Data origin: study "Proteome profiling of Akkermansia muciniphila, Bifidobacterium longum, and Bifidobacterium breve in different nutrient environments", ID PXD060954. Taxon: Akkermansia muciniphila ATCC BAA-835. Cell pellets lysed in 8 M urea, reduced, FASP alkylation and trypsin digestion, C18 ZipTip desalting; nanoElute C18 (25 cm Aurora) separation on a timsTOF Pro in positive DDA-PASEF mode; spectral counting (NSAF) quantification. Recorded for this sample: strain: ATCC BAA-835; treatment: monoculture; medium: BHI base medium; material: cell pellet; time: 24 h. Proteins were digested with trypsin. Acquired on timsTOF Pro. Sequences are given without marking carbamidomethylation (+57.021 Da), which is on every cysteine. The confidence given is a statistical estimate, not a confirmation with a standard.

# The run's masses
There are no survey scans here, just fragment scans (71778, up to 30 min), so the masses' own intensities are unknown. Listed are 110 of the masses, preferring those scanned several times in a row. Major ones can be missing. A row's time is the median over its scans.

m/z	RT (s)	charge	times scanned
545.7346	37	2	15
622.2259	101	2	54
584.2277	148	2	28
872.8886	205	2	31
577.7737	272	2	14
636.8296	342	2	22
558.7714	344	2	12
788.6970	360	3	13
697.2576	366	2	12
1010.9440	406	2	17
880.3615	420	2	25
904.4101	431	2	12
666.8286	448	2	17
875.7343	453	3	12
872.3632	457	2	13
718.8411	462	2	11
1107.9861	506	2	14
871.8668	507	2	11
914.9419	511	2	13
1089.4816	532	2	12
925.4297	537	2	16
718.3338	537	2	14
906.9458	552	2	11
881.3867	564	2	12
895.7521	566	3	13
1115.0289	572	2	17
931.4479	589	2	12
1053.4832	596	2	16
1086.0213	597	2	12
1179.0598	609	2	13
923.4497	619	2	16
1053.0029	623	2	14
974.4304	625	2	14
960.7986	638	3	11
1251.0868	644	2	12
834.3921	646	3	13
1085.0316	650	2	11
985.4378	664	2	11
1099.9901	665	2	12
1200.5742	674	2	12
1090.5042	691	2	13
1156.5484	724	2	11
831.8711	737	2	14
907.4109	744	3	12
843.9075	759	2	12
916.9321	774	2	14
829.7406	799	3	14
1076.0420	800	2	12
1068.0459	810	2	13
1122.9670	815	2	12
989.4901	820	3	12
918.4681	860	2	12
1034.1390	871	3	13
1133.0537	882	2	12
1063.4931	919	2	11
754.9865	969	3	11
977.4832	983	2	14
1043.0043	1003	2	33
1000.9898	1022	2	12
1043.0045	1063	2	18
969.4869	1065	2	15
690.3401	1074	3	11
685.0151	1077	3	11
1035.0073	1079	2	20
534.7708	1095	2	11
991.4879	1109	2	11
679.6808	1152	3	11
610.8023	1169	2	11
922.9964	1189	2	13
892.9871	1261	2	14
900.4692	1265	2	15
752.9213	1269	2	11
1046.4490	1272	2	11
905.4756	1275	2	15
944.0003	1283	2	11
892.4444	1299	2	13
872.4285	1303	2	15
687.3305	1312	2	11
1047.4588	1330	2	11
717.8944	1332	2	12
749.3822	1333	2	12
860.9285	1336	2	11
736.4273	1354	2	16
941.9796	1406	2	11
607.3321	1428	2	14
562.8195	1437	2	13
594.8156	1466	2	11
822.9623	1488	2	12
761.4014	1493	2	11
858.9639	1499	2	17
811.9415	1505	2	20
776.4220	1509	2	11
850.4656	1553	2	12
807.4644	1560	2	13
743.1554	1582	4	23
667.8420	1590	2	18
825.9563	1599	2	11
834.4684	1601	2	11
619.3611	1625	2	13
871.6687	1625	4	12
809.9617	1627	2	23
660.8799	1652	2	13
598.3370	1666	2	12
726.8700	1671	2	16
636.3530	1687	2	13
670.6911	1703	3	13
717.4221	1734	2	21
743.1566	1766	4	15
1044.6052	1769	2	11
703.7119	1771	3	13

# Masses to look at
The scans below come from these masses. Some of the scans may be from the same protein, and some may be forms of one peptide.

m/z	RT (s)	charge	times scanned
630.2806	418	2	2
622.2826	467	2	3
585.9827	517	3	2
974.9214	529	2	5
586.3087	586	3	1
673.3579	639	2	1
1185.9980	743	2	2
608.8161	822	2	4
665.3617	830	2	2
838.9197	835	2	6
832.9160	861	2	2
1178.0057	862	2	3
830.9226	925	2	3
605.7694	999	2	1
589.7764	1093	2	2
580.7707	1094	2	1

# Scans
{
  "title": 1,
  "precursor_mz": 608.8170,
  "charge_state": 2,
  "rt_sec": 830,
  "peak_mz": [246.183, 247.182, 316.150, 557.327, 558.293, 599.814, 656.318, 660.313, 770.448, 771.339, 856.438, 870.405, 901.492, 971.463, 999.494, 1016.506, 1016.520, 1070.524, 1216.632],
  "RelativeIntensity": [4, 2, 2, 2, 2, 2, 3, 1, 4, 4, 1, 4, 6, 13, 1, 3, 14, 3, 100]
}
Peak labels:
246.18	y2 +VK
557.33	y5 +PVD
770.45	y7 +GR
901.49	y8 +M
1016.52	y9 +D
558.29	y10 2+ +V
316.15	b3 +TVD
660.31	b6 +MGR
856.44	b8 +PV
971.46	b9 +D
1070.52	b10 +V
999.49	y9-NH3
599.81	precursor-H2O 2+
1216.63	precursor
Best candidate: TVDMGRPVDVK
Confidence: confident
Other contenders: -
Protein: Glycoside hydrolase family 2 sugar binding (Amuc_0290, B2UMS6)

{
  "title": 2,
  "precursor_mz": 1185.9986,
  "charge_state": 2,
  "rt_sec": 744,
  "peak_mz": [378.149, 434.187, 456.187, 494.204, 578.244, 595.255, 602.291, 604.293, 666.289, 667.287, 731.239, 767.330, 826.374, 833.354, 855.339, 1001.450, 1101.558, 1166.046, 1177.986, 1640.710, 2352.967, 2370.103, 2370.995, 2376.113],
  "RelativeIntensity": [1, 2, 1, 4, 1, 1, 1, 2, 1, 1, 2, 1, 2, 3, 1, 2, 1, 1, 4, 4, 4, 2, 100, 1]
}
Peak labels:
434.19	y4
604.29	y6 +AV
833.35	y8 +DN
1001.45	y10 +PA
494.20	b5
595.26	b6 +T
666.29	b7 +A
767.33	b8 +T
578.24	y12-NH3 2+
2371.00	precursor
Best candidate: SMGFATATSEESGNPADNAVDGDK
Confidence: probable
Other contenders: -

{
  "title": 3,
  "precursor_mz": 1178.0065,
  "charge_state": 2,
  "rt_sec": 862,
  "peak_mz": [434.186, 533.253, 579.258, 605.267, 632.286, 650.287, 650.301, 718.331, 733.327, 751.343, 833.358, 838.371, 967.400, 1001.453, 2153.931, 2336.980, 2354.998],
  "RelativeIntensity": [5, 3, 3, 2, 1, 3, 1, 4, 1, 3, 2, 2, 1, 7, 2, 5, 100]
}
Peak labels:
434.19	y4
533.25	y5 +V
718.33	y7 +NA
833.36	y8 +D
1001.45	y10 +PA
579.26	b6
650.30	b7 +A
751.34	b8 +T
838.37	b9 +S
967.40	b10 +E
632.29	b7-H2O
733.33	b8-H2O
2355.00	precursor
Best candidate: AMGFATATSEESGNPADNAVDGDK
Confidence: probable
Other contenders: -
Protein: Glycoside hydrolase family 2 sugar binding (Amuc_0290, B2UMS6)

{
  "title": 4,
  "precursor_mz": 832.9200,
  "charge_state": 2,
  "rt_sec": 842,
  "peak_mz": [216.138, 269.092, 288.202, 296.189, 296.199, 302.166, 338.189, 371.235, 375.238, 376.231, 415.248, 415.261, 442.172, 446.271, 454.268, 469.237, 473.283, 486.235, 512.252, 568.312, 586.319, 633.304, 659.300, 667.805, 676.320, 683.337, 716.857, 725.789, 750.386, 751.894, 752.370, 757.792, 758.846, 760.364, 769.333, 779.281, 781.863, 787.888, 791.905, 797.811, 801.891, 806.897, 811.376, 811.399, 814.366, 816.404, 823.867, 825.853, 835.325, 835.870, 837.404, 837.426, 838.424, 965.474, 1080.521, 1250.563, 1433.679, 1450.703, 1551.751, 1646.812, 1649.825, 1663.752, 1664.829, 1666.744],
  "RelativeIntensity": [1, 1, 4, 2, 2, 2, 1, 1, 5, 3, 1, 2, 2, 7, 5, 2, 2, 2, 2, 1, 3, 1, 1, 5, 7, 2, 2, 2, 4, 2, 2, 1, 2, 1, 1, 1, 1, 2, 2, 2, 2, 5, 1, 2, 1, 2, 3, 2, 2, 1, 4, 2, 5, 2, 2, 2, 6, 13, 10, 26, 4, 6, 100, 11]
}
Peak labels:
288.20	y2 +IR
375.24	y3 +S
446.27	y4 +A
750.39	y6 +NW(kyn)
837.43	y7 +S
965.47	y8 +Q
676.32	y12 2+
1450.70	y13 +V
1551.75	y14 +T
415.26	b4
586.32	b6 +GN
667.81	y12-NH3 2+
1433.68	y13-NH3
716.86	y13-H2O 2+
296.20	b3-H2O
454.27	b5-H2O
568.31	b6-H2O
683.34	b7-NH3
811.40	b8-NH3
1664.83	precursor
Best candidate: ITVTGNNQSNW(kyn)ASIR
Confidence: probable
Other contenders: -
Protein: Glycoside hydrolase family 2 sugar binding (Amuc_0290, B2UMS6)

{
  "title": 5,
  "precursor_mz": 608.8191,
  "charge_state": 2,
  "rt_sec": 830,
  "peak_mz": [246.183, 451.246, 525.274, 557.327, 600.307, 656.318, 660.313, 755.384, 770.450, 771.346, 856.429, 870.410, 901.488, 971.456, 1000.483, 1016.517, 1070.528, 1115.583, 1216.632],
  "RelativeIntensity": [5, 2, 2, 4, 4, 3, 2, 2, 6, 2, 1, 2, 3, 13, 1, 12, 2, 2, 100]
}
The same precursor as scan 1 and at about the same time. Recurring here: that scan's b8, b9, b10, y2, y5, y7, y8 and y9.
Peak labels:
246.18	y2 +VK
557.33	y5 +PVD
770.45	y7 +GR
901.49	y8 +M
451.25	y8 2+
1016.52	y9 +D
1115.58	y10 +V
660.31	b6
856.43	b8 +PV
971.46	b9 +D
1070.53	b10 +V
600.31	precursor-NH3 2+
1216.63	precursor
Best candidate: TVDMGRPVDVK
Confidence: confident
Other contenders: -
Protein: Glycoside hydrolase family 2 sugar binding (Amuc_0290, B2UMS6)

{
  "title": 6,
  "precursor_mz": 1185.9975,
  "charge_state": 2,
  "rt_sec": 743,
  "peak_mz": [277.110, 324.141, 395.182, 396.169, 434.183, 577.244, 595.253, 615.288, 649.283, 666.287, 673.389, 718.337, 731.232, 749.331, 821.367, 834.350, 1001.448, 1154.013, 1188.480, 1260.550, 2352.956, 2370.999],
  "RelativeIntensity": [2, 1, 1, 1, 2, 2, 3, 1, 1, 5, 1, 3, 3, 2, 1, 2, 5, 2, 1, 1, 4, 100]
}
The same precursor as scan 2 and at about the same time. Recurring here: scan 2's b6, b7, y4 and y10.
Peak labels:
434.18	y4
718.34	y7 +NAV
1001.45	y10 +PAD
595.25	b6
666.29	b7 +A
577.24	b6-H2O
749.33	b8-H2O
2371.00	precursor
Best candidate: SMGFATATSEESGNPADNAVDGDK
Confidence: possible
Other contenders: -

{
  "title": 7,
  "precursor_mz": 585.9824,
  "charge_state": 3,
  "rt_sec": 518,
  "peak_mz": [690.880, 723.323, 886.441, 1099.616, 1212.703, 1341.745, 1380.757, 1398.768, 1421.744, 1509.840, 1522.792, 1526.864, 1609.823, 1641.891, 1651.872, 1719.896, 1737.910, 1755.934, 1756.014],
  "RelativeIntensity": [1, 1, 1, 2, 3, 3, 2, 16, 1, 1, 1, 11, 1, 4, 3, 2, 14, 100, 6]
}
Peak labels:
1099.62	y11
1212.70	y12 +I
1341.75	y13 +E
1398.77	y14 +G
1526.86	y15 +K
1641.89	y16 +D
1421.74	b14
1522.79	b15 +T
1609.82	b16 +S
1380.76	y14-H2O
690.88	y14-H2O 2+
1509.84	y15-NH3
1755.93	precursor
Best candidate: NDKGEIIRPQAAAGTSK
Confidence: possible
Other contenders: NDKGEIIRPQAATGASK, possible
More than one peptide fits the precursor and some of the fragments.
Protein: Glycoside hydrolase family 2 sugar binding (Amuc_0290, B2UMS6), if the peptide is right

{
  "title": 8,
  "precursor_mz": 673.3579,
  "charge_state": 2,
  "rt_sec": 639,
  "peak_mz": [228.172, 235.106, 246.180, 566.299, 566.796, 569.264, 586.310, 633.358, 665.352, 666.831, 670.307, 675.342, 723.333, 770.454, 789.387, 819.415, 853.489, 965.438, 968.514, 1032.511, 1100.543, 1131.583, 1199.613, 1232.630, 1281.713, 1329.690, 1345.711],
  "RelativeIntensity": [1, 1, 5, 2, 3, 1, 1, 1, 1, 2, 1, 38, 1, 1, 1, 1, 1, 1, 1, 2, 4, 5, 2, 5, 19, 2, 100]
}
Relative to scan 5, the neutral mass is about 129.08 Da heavier. Shared peaks include that scan's y2 and y7. Moved by the same mass: scan 5's b6 to 789.39 (b7 here), b9 to 1100.54 (b10 here), b10 to 1199.61 (b11 here).
Peak labels:
246.18	y2 +VK
770.45	y7
1032.51	y9 +DM(ox)
1131.58	y10 +V
566.30	y10 2+
1232.63	y11 +T
789.39	b7
1100.54	b10 +PVD
1199.61	b11 +V
228.17	y2-H2O
853.49	y8-CH4SO
968.51	y9-CH4SO
1345.71	precursor
Best candidate: ITVDM(ox)GRPVDVK
Confidence: probable
Other contenders: -
Protein: Glycoside hydrolase family 2 sugar binding (Amuc_0290, B2UMS6)

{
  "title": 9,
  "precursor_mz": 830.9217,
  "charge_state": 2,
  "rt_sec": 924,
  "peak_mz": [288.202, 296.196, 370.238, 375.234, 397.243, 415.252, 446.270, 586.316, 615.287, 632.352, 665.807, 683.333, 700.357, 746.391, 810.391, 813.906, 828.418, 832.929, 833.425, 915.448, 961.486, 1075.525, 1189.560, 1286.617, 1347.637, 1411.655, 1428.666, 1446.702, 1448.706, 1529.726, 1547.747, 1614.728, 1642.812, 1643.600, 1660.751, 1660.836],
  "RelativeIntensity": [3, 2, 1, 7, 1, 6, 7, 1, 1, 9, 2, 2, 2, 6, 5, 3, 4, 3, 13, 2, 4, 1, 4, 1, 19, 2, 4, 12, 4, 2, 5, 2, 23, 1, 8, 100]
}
Against scan 4, this peptide measures about 4.00 Da lighter. Shared peaks include scan 4's b4, b6, y2, y3 and y4. Shifted by that mass: that scan's y6 to 746.39, y7 to 833.43, y8 to 961.49, y13 to 1446.70, y14 to 1547.75.
Peak labels:
288.20	y2 +IR
375.23	y3 +S
446.27	y4 +A
632.35	y5 +W
746.39	y6 +N
833.43	y7 +S
961.49	y8 +Q
1075.53	y9 +N
1189.56	y10 +N
1347.64	y12 +TG
1446.70	y13 +V
1547.75	y14 +T
415.25	b4
586.32	b6 +GN
700.36	b7 +N
828.42	b8 +Q
915.45	b9 +S
1286.62	b12 +NWA
615.29	y11-NH3 2+
665.81	y12-NH3 2+
1529.73	y14-H2O
296.20	b3-H2O
397.24	b4-H2O
683.33	b7-NH3
1660.84	precursor
Best candidate: ITVTGNNQSNWASIR
Confidence: confident
Other contenders: -
Protein: Glycoside hydrolase family 2 sugar binding (Amuc_0290, B2UMS6)

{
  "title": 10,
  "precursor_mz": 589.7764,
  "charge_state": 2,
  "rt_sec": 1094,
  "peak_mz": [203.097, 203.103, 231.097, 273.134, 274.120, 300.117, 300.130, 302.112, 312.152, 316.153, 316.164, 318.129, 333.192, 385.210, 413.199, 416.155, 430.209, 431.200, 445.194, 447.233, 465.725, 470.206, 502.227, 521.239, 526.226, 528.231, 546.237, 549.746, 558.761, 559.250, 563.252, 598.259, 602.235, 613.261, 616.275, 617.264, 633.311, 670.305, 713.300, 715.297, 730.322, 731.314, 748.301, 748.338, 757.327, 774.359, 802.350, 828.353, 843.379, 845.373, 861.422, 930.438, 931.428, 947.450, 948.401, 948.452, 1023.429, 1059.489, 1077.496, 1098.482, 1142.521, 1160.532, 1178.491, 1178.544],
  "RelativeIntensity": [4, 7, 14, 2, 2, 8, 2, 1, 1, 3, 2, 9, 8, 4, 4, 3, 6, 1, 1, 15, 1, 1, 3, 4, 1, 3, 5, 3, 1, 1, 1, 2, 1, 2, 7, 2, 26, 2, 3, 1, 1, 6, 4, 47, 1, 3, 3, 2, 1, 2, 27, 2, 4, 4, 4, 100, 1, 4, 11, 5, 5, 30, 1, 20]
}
Peak labels:
333.19	y2 +WK
447.23	y3 +N
633.31	y4 +W
748.34	y5 +D
861.42	y6 +L
948.45	y7 +S
1077.50	y8 +E
231.10	b2 +TE
318.13	b3 +S
546.24	b5 +LD
316.16	y2-NH3
430.21	y3-NH3
730.32	y5-H2O
731.31	y5-NH3
930.44	y7-H2O
931.43	y7-NH3
465.73	y7-H2O 2+
1059.49	y8-H2O
300.12	b3-H2O
413.20	b4-H2O
528.23	b5-H2O
828.35	b7-H2O
203.10	a2
1178.54	precursor
274.12	DW-CO internal
302.11	DW internal
416.16	DWN internal
445.19	ESLD internal
502.23	SLDW internal
602.24	DWNW internal
Best candidate: TESLDWNWK
Confidence: confident
Other contenders: -
Protein: Glycoside hydrolase family 2 sugar binding (Amuc_0290, B2UMS6)

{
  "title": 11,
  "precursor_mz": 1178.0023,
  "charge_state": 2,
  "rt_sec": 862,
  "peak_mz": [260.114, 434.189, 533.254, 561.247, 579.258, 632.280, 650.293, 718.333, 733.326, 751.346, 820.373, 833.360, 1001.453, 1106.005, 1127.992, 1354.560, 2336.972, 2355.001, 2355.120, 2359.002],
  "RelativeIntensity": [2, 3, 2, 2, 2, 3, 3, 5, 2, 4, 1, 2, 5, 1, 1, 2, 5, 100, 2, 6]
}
The same precursor as scan 3 and at about the same time. Recurring here: scan 3's b6, b7, b8, y4, y5, y7, y8 and y10.
Peak labels:
434.19	y4
533.25	y5 +V
718.33	y7 +NA
833.36	y8 +D
1001.45	y10 +PA
579.26	b6
650.29	b7 +A
751.35	b8 +T
1354.56	b14
561.25	b6-H2O
632.28	b7-H2O
733.33	b8-H2O
820.37	b9-H2O
2355.00	precursor
Best candidate: AMGFATATSEESGNPADNAVDGDK
Confidence: probable
Other contenders: -
Protein: Glycoside hydrolase family 2 sugar binding (Amuc_0290, B2UMS6)

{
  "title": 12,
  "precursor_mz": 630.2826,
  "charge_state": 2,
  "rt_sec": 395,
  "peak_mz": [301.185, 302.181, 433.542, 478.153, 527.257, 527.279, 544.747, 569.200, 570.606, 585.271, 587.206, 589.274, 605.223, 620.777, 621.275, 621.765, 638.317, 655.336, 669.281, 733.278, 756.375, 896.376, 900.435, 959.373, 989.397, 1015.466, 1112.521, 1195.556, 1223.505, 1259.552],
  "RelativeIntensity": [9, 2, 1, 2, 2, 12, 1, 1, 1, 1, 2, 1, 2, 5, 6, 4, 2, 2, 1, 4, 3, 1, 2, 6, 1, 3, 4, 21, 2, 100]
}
Peak labels:
301.19	y3 +PGK
527.28	y5 +PE
655.34	y6 +Q
756.38	y7 +T
900.44	y9 +GS
1015.47	y10 +D
1112.52	y11 +P
605.22	b6
733.28	b7 +Q
959.37	b9 +PE
638.32	y6-NH3
587.21	b6-H2O
669.28	b7-CH4SO
621.28	precursor-H2O 2+
621.77	precursor-NH3 2+
1259.55	precursor
Best candidate: M(ox)PDGSTQPEPGK
Confidence: confident
Other contenders: -
Protein: Glycoside hydrolase family 2 sugar binding (Amuc_0290, B2UMS6)

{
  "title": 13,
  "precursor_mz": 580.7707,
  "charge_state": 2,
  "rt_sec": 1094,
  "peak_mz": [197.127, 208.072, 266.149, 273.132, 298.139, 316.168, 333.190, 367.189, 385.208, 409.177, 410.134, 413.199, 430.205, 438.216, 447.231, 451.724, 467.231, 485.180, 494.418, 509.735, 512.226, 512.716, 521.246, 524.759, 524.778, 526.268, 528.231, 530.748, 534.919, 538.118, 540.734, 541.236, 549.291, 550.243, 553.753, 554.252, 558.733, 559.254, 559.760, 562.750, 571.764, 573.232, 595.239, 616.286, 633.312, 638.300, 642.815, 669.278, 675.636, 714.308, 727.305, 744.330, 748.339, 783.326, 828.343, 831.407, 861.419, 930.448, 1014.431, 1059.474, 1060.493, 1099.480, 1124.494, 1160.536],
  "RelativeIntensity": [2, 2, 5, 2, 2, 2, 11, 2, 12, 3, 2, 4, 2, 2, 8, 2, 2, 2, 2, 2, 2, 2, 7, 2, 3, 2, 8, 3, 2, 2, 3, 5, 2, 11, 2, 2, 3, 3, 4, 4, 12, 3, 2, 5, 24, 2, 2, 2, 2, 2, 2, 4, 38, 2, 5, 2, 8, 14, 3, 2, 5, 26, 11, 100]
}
Against scan 10, this peptide measures about 18.01 Da lighter. The peaks in common include that scan's y2, y3, y4, y5 and y6. Moved by the same mass: scan 10's b5 to 528.23, y7 to 930.45, y8 to 1059.47.
Peak labels:
333.19	y2 +WK
447.23	y3 +N
633.31	y4 +W
748.34	y5 +D
861.42	y6 +L
930.45	y7 +S(-h2o)
1059.47	y8 +E
413.20	b4
528.23	b5 +D
714.31	b6 +W
828.34	b7 +N
1014.43	b8 +W
316.17	y2-NH3
430.21	y3-NH3
616.29	y4-NH3
521.25	y8-H2O 2+
385.21	a4
571.76	precursor-H2O 2+
1160.54	precursor
298.14	S(-h2o)LD internal
Best candidate: TES(-h2o)LDWNWK
Confidence: probable
Other contenders: -
Protein: Glycoside hydrolase family 2 sugar binding (Amuc_0290, B2UMS6)

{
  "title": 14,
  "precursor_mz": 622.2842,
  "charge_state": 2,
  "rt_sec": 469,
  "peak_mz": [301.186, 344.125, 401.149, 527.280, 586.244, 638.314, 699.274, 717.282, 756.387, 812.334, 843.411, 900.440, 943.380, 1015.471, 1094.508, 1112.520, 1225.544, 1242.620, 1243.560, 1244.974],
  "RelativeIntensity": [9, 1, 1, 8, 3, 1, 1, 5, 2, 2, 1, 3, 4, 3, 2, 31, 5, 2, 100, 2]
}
Compared with scan 12, the neutral mass is about 16.00 Da lighter. Recurring here: scan 12's y3, y5, y7, y9, y10 and y11. Moved by the same mass: scan 12's b7 to 717.28, b9 to 943.38.
Peak labels:
301.19	y3 +PGK
527.28	y5 +PE
756.39	y7 +TQ
843.41	y8 +S
900.44	y9 +G
1015.47	y10 +D
1112.52	y11 +P
344.13	b3 +MPD
401.15	b4 +G
717.28	b7 +STQ
943.38	b9 +PE
638.31	y6-NH3
1094.51	y11-H2O
699.27	b7-H2O
1243.56	precursor
586.24	PDGSTQ internal
Best candidate: MPDGSTQPEPGK
Confidence: confident
Other contenders: -
Protein: Glycoside hydrolase family 2 sugar binding (Amuc_0290, B2UMS6)

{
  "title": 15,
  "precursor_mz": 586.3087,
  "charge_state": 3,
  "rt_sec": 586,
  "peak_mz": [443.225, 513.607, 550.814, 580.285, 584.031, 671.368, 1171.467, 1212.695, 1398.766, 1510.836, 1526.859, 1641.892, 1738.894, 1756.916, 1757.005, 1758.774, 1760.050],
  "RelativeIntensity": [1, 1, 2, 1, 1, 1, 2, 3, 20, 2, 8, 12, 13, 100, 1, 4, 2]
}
Peak labels:
1212.70	y12
671.37	y13 2+ +E
1398.77	y14 +G
1526.86	y15 +K
1641.89	y16 +D
1756.92	precursor
Best candidate: N(deam)DKGEIIRPQAAAGTSK
Confidence: likely
Other contenders: -
Protein: Glycoside hydrolase family 2 sugar binding (Amuc_0290, B2UMS6), if the peptide is right

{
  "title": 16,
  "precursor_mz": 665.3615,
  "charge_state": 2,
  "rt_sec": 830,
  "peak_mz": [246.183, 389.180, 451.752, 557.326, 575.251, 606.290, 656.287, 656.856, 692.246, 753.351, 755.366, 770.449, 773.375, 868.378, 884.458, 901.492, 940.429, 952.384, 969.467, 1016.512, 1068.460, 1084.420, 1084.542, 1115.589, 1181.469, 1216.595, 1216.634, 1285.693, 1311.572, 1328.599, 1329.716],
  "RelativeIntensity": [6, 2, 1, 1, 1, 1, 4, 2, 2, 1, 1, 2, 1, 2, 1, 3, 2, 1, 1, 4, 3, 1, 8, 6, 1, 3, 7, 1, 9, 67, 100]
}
Against scan 8, the neutral mass is about 15.99 Da lighter. Recurring here: that scan's y2 and y7. Moved by the same mass: that scan's b10 to 1084.54, y9 to 1016.51, y10 to 1115.59, y11 to 1216.63.
Peak labels:
246.18	y2 +VK
557.33	y5 +PVD
770.45	y7 +GR
901.49	y8 +M
1016.51	y9 +D
1115.59	y10 +V
1216.63	y11 +T
1084.54	b10
884.46	y8-NH3
656.86	precursor-NH3 2+
1329.72	precursor
Best candidate: ITVDMGRPVDVK
Confidence: confident
Other contenders: -
Protein: Glycoside hydrolase family 2 sugar binding (Amuc_0290, B2UMS6)

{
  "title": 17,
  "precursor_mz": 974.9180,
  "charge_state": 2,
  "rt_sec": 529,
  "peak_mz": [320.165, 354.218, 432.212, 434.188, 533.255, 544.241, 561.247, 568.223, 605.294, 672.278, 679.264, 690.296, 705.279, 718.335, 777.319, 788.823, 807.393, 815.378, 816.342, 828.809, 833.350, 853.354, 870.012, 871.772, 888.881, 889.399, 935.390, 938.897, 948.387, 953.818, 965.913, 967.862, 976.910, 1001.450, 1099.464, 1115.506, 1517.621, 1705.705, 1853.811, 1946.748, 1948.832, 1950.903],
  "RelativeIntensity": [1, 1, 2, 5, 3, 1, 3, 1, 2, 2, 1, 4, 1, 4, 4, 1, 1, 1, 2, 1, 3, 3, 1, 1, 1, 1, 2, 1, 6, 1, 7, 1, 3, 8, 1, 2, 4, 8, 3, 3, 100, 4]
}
Against scan 11, the neutral mass is about 406.17 Da lighter. The peaks in common include scan 11's y4, y5, y7, y8 and y10. Shifted by that mass: that scan's b14 to 948.39 (b10 here).
Peak labels:
434.19	y4
533.26	y5 +V
718.34	y7 +NA
833.35	y8 +D
1001.45	y10 +PA
1115.51	y11 +N
1517.62	y15
1705.71	y17 +TS
853.35	y17 2+
888.88	y18 2+ +A
432.21	b5
561.25	b6 +E
690.30	b7 +E
777.32	b8 +S
948.39	b10 +GN
672.28	b7-H2O
816.34	b9-H2O
1099.46	b12-NH3
965.91	precursor-H2O 2+
1948.83	precursor
Best candidate: ATATSEESGNPADNAVDGDK
Confidence: confident
Other contenders: -
Protein: Glycoside hydrolase family 2 sugar binding (Amuc_0290, B2UMS6)

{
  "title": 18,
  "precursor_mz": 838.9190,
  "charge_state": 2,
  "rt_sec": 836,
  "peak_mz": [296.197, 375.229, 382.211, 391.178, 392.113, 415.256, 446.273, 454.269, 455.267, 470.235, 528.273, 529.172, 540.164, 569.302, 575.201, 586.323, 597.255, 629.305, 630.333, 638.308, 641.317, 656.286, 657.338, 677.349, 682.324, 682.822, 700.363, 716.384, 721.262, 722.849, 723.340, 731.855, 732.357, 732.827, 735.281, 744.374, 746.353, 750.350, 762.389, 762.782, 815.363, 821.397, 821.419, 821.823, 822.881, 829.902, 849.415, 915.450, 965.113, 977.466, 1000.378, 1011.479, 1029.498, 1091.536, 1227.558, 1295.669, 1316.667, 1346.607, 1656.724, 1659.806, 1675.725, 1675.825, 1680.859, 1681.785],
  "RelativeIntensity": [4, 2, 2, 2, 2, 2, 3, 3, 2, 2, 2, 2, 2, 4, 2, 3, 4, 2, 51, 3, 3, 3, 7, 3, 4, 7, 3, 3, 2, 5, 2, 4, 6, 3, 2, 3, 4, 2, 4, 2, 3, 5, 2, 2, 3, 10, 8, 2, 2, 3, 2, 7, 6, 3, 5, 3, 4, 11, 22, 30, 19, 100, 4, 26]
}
Compared with scan 9, this peptide measures about 15.99 Da heavier. Shared peaks include that scan's b4, b6, b7, b9, y3 and y4. Shifted by that mass: scan 9's y6 to 762.39, y7 to 849.42, y8 to 977.47, y9 to 1091.54.
Peak labels:
375.23	y3 +SIR
446.27	y4 +A
762.39	y6 +NW(ox)
849.42	y7 +S
977.47	y8 +Q
1091.54	y9 +N
682.32	y12 2+ +TGN
731.86	y13 2+ +V
415.26	b4
586.32	b6 +GN
700.36	b7 +N
915.45	b9 +QS
1029.50	b10 +N
630.33	y5-H2O
744.37	y6-H2O
1346.61	y12-NH3
722.85	y13-H2O 2+
723.34	y13-NH3 2+
296.20	b3-H2O
454.27	b5-H2O
569.30	b6-NH3
1011.48	b10-H2O
829.90	precursor-H2O 2+
682.82	y12 2+ 13C
732.36	y13 2+ 13C
Best candidate: ITVTGNNQSNW(ox)ASIR
Confidence: probable
Other contenders: -
Protein: Glycoside hydrolase family 2 sugar binding (Amuc_0290, B2UMS6)

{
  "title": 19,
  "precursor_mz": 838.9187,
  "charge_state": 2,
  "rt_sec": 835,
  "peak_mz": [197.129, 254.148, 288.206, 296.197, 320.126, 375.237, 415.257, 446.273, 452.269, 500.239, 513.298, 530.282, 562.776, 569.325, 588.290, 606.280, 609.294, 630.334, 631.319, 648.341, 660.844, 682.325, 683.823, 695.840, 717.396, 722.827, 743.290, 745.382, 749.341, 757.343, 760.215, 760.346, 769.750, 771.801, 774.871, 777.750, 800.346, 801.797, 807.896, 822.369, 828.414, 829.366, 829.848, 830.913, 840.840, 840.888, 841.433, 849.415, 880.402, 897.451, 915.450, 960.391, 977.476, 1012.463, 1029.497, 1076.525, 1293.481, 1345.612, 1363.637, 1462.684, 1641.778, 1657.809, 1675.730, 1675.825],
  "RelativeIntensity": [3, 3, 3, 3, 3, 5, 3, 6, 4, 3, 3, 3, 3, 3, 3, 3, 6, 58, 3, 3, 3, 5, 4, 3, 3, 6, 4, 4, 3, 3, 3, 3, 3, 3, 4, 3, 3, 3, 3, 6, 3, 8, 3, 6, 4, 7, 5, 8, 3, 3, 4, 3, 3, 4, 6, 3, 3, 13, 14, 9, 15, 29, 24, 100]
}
The same precursor as scan 18 and at about the same time. Recurring here: that scan's b4, b9, b10, y3, y4, y7, y8 and y12 2+.
Peak labels:
288.21	y2 +IR
375.24	y3 +S
446.27	y4 +A
648.34	y5 +W(ox)
849.42	y7 +SN
977.48	y8 +Q
1363.64	y12
682.33	y12 2+
1462.68	y13 +V
415.26	b4
828.41	b8
915.45	b9 +S
1029.50	b10 +N
630.33	y5-H2O
631.32	y5-NH3
1345.61	y12-H2O
197.13	b2-H2O
296.20	b3-H2O
897.45	b9-H2O
1012.46	b10-NH3
Best candidate: ITVTGNNQSNW(ox)ASIR
Confidence: probable
Other contenders: -
Protein: Glycoside hydrolase family 2 sugar binding (Amuc_0290, B2UMS6)

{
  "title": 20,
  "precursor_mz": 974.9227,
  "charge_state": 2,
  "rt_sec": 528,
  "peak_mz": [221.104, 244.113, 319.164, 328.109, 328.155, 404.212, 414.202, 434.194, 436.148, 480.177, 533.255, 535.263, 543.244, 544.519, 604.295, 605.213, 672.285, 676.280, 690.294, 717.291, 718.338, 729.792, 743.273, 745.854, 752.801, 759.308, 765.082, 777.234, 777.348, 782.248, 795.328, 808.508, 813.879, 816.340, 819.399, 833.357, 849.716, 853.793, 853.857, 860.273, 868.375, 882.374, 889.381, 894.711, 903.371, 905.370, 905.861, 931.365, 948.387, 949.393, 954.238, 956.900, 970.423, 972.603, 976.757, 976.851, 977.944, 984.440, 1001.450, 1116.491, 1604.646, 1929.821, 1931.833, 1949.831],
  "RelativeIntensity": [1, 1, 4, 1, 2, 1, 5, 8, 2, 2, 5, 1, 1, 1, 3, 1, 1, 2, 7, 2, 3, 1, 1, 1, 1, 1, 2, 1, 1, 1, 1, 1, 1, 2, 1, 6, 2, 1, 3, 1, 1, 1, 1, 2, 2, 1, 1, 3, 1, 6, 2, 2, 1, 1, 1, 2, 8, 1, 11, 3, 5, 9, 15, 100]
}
Same precursor as scan 17 and at about the same time. The peaks in common include that scan's b7, b10, y4, y5, y7, y8 and y10.
Peak labels:
319.16	y3 +GDK
434.19	y4 +D
533.26	y5 +V
604.30	y6 +A
718.34	y7 +N
833.36	y8 +D
1001.45	y10 +PA
759.31	y15 2+
1604.65	y16 +S
690.29	b7
948.39	b10 +SGN
1116.49	b12 +PA
984.44	y10-NH3
414.20	b5-H2O
543.24	b6-H2O
672.29	b7-H2O
816.34	b9-H2O
931.37	b10-NH3
Best candidate: ATATSEESGNPADNAVDGDK
Confidence: confident
Other contenders: -
Protein: Glycoside hydrolase family 2 sugar binding (Amuc_0290, B2UMS6)

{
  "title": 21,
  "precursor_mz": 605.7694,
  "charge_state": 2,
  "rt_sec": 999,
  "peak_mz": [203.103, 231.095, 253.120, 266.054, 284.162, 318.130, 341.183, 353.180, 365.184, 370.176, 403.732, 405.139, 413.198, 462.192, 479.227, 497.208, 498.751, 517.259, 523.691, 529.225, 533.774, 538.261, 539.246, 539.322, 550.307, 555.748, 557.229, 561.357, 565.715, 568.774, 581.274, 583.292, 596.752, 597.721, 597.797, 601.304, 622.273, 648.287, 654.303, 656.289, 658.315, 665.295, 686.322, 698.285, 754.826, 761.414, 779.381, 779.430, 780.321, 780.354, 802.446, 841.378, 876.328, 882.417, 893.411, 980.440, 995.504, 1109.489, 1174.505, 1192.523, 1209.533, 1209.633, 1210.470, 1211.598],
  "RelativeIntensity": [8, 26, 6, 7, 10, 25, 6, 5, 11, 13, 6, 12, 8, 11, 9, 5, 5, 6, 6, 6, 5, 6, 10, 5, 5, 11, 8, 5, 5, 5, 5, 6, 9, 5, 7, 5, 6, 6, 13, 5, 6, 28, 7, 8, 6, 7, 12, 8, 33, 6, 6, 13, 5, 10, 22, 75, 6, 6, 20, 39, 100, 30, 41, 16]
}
Against scan 10, the neutral mass is about 31.99 Da heavier. The peaks in common include scan 10's b2 and b3. Moved by the same mass: scan 10's y2 to 365.18, y3 to 479.23, y4 to 665.30, y5 to 780.32, y6 to 893.41.
Peak labels:
365.18	y2 +W(diox)K
479.23	y3 +N
665.30	y4 +W
780.32	y5 +D
893.41	y6 +L
980.44	y7 +S
1109.49	y8 +E
231.10	b2 +TE
318.13	b3 +S
462.19	y3-NH3
648.29	y4-NH3
413.20	b4-H2O
203.10	a2
596.75	precursor-H2O 2+
Best candidate: TESLDWNW(diox)K
Confidence: probable
Other contenders: -
Protein: Glycoside hydrolase family 2 sugar binding (Amuc_0290, B2UMS6)

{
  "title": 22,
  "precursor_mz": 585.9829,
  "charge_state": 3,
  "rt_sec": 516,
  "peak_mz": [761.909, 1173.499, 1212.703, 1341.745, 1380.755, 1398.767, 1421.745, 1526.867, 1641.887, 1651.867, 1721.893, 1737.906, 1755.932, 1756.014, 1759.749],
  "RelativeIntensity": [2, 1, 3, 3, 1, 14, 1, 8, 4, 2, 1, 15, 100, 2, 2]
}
Peak labels:
1212.70	y12
1341.75	y13 +E
1398.77	y14 +G
1526.87	y15 +K
1641.89	y16 +D
1421.75	b14
1380.76	y14-H2O
1755.93	precursor
Best candidate: NDKGEIIRPQAAAGTSK
Confidence: possible
Other contenders: NDKGEIIRPQAATGASK, unlikely
More than one peptide fits the precursor and some of the fragments.
Protein: Glycoside hydrolase family 2 sugar binding (Amuc_0290, B2UMS6), if the peptide is right

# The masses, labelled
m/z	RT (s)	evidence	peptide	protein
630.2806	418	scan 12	M(ox)PDGSTQPEPGK	Glycoside hydrolase family 2 sugar binding (B2UMS6)
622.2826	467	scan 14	MPDGSTQPEPGK	Glycoside hydrolase family 2 sugar binding (B2UMS6)
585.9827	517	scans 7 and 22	NDKGEIIRPQAAAGTSK (uncertain)	Glycoside hydrolase family 2 sugar binding (B2UMS6), if the peptide is right
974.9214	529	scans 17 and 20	ATATSEESGNPADNAVDGDK	Glycoside hydrolase family 2 sugar binding (B2UMS6)
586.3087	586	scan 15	N(deam)DKGEIIRPQAAAGTSK (uncertain)	Glycoside hydrolase family 2 sugar binding (B2UMS6), if the peptide is right
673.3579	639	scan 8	ITVDM(ox)GRPVDVK	Glycoside hydrolase family 2 sugar binding (B2UMS6)
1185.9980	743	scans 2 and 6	SMGFATATSEESGNPADNAVDGDK	-
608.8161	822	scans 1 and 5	TVDMGRPVDVK	Glycoside hydrolase family 2 sugar binding (B2UMS6)
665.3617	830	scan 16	ITVDMGRPVDVK	Glycoside hydrolase family 2 sugar binding (B2UMS6)
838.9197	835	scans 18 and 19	ITVTGNNQSNW(ox)ASIR	Glycoside hydrolase family 2 sugar binding (B2UMS6)
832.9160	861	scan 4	ITVTGNNQSNW(kyn)ASIR	Glycoside hydrolase family 2 sugar binding (B2UMS6)
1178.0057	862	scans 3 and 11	AMGFATATSEESGNPADNAVDGDK	Glycoside hydrolase family 2 sugar binding (B2UMS6)
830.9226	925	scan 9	ITVTGNNQSNWASIR	Glycoside hydrolase family 2 sugar binding (B2UMS6)
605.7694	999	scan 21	TESLDWNW(diox)K	Glycoside hydrolase family 2 sugar binding (B2UMS6)
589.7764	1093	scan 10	TESLDWNWK	Glycoside hydrolase family 2 sugar binding (B2UMS6)
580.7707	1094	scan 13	TES(-h2o)LDWNWK	Glycoside hydrolase family 2 sugar binding (B2UMS6)

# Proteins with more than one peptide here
- Scans 1, 3, 4, 5, 8, 9, 10, 11, 12, 13, 14, 16, 17, 18, 19, 20 and 21: 7 peptides of Glycoside hydrolase family 2 sugar binding (Amuc_0290, B2UMS6). These scans cover residues 30-38, 45-80, 95-106 and 161-175 of its 986 residues. Scans 7, 15 and 22 may belong here too.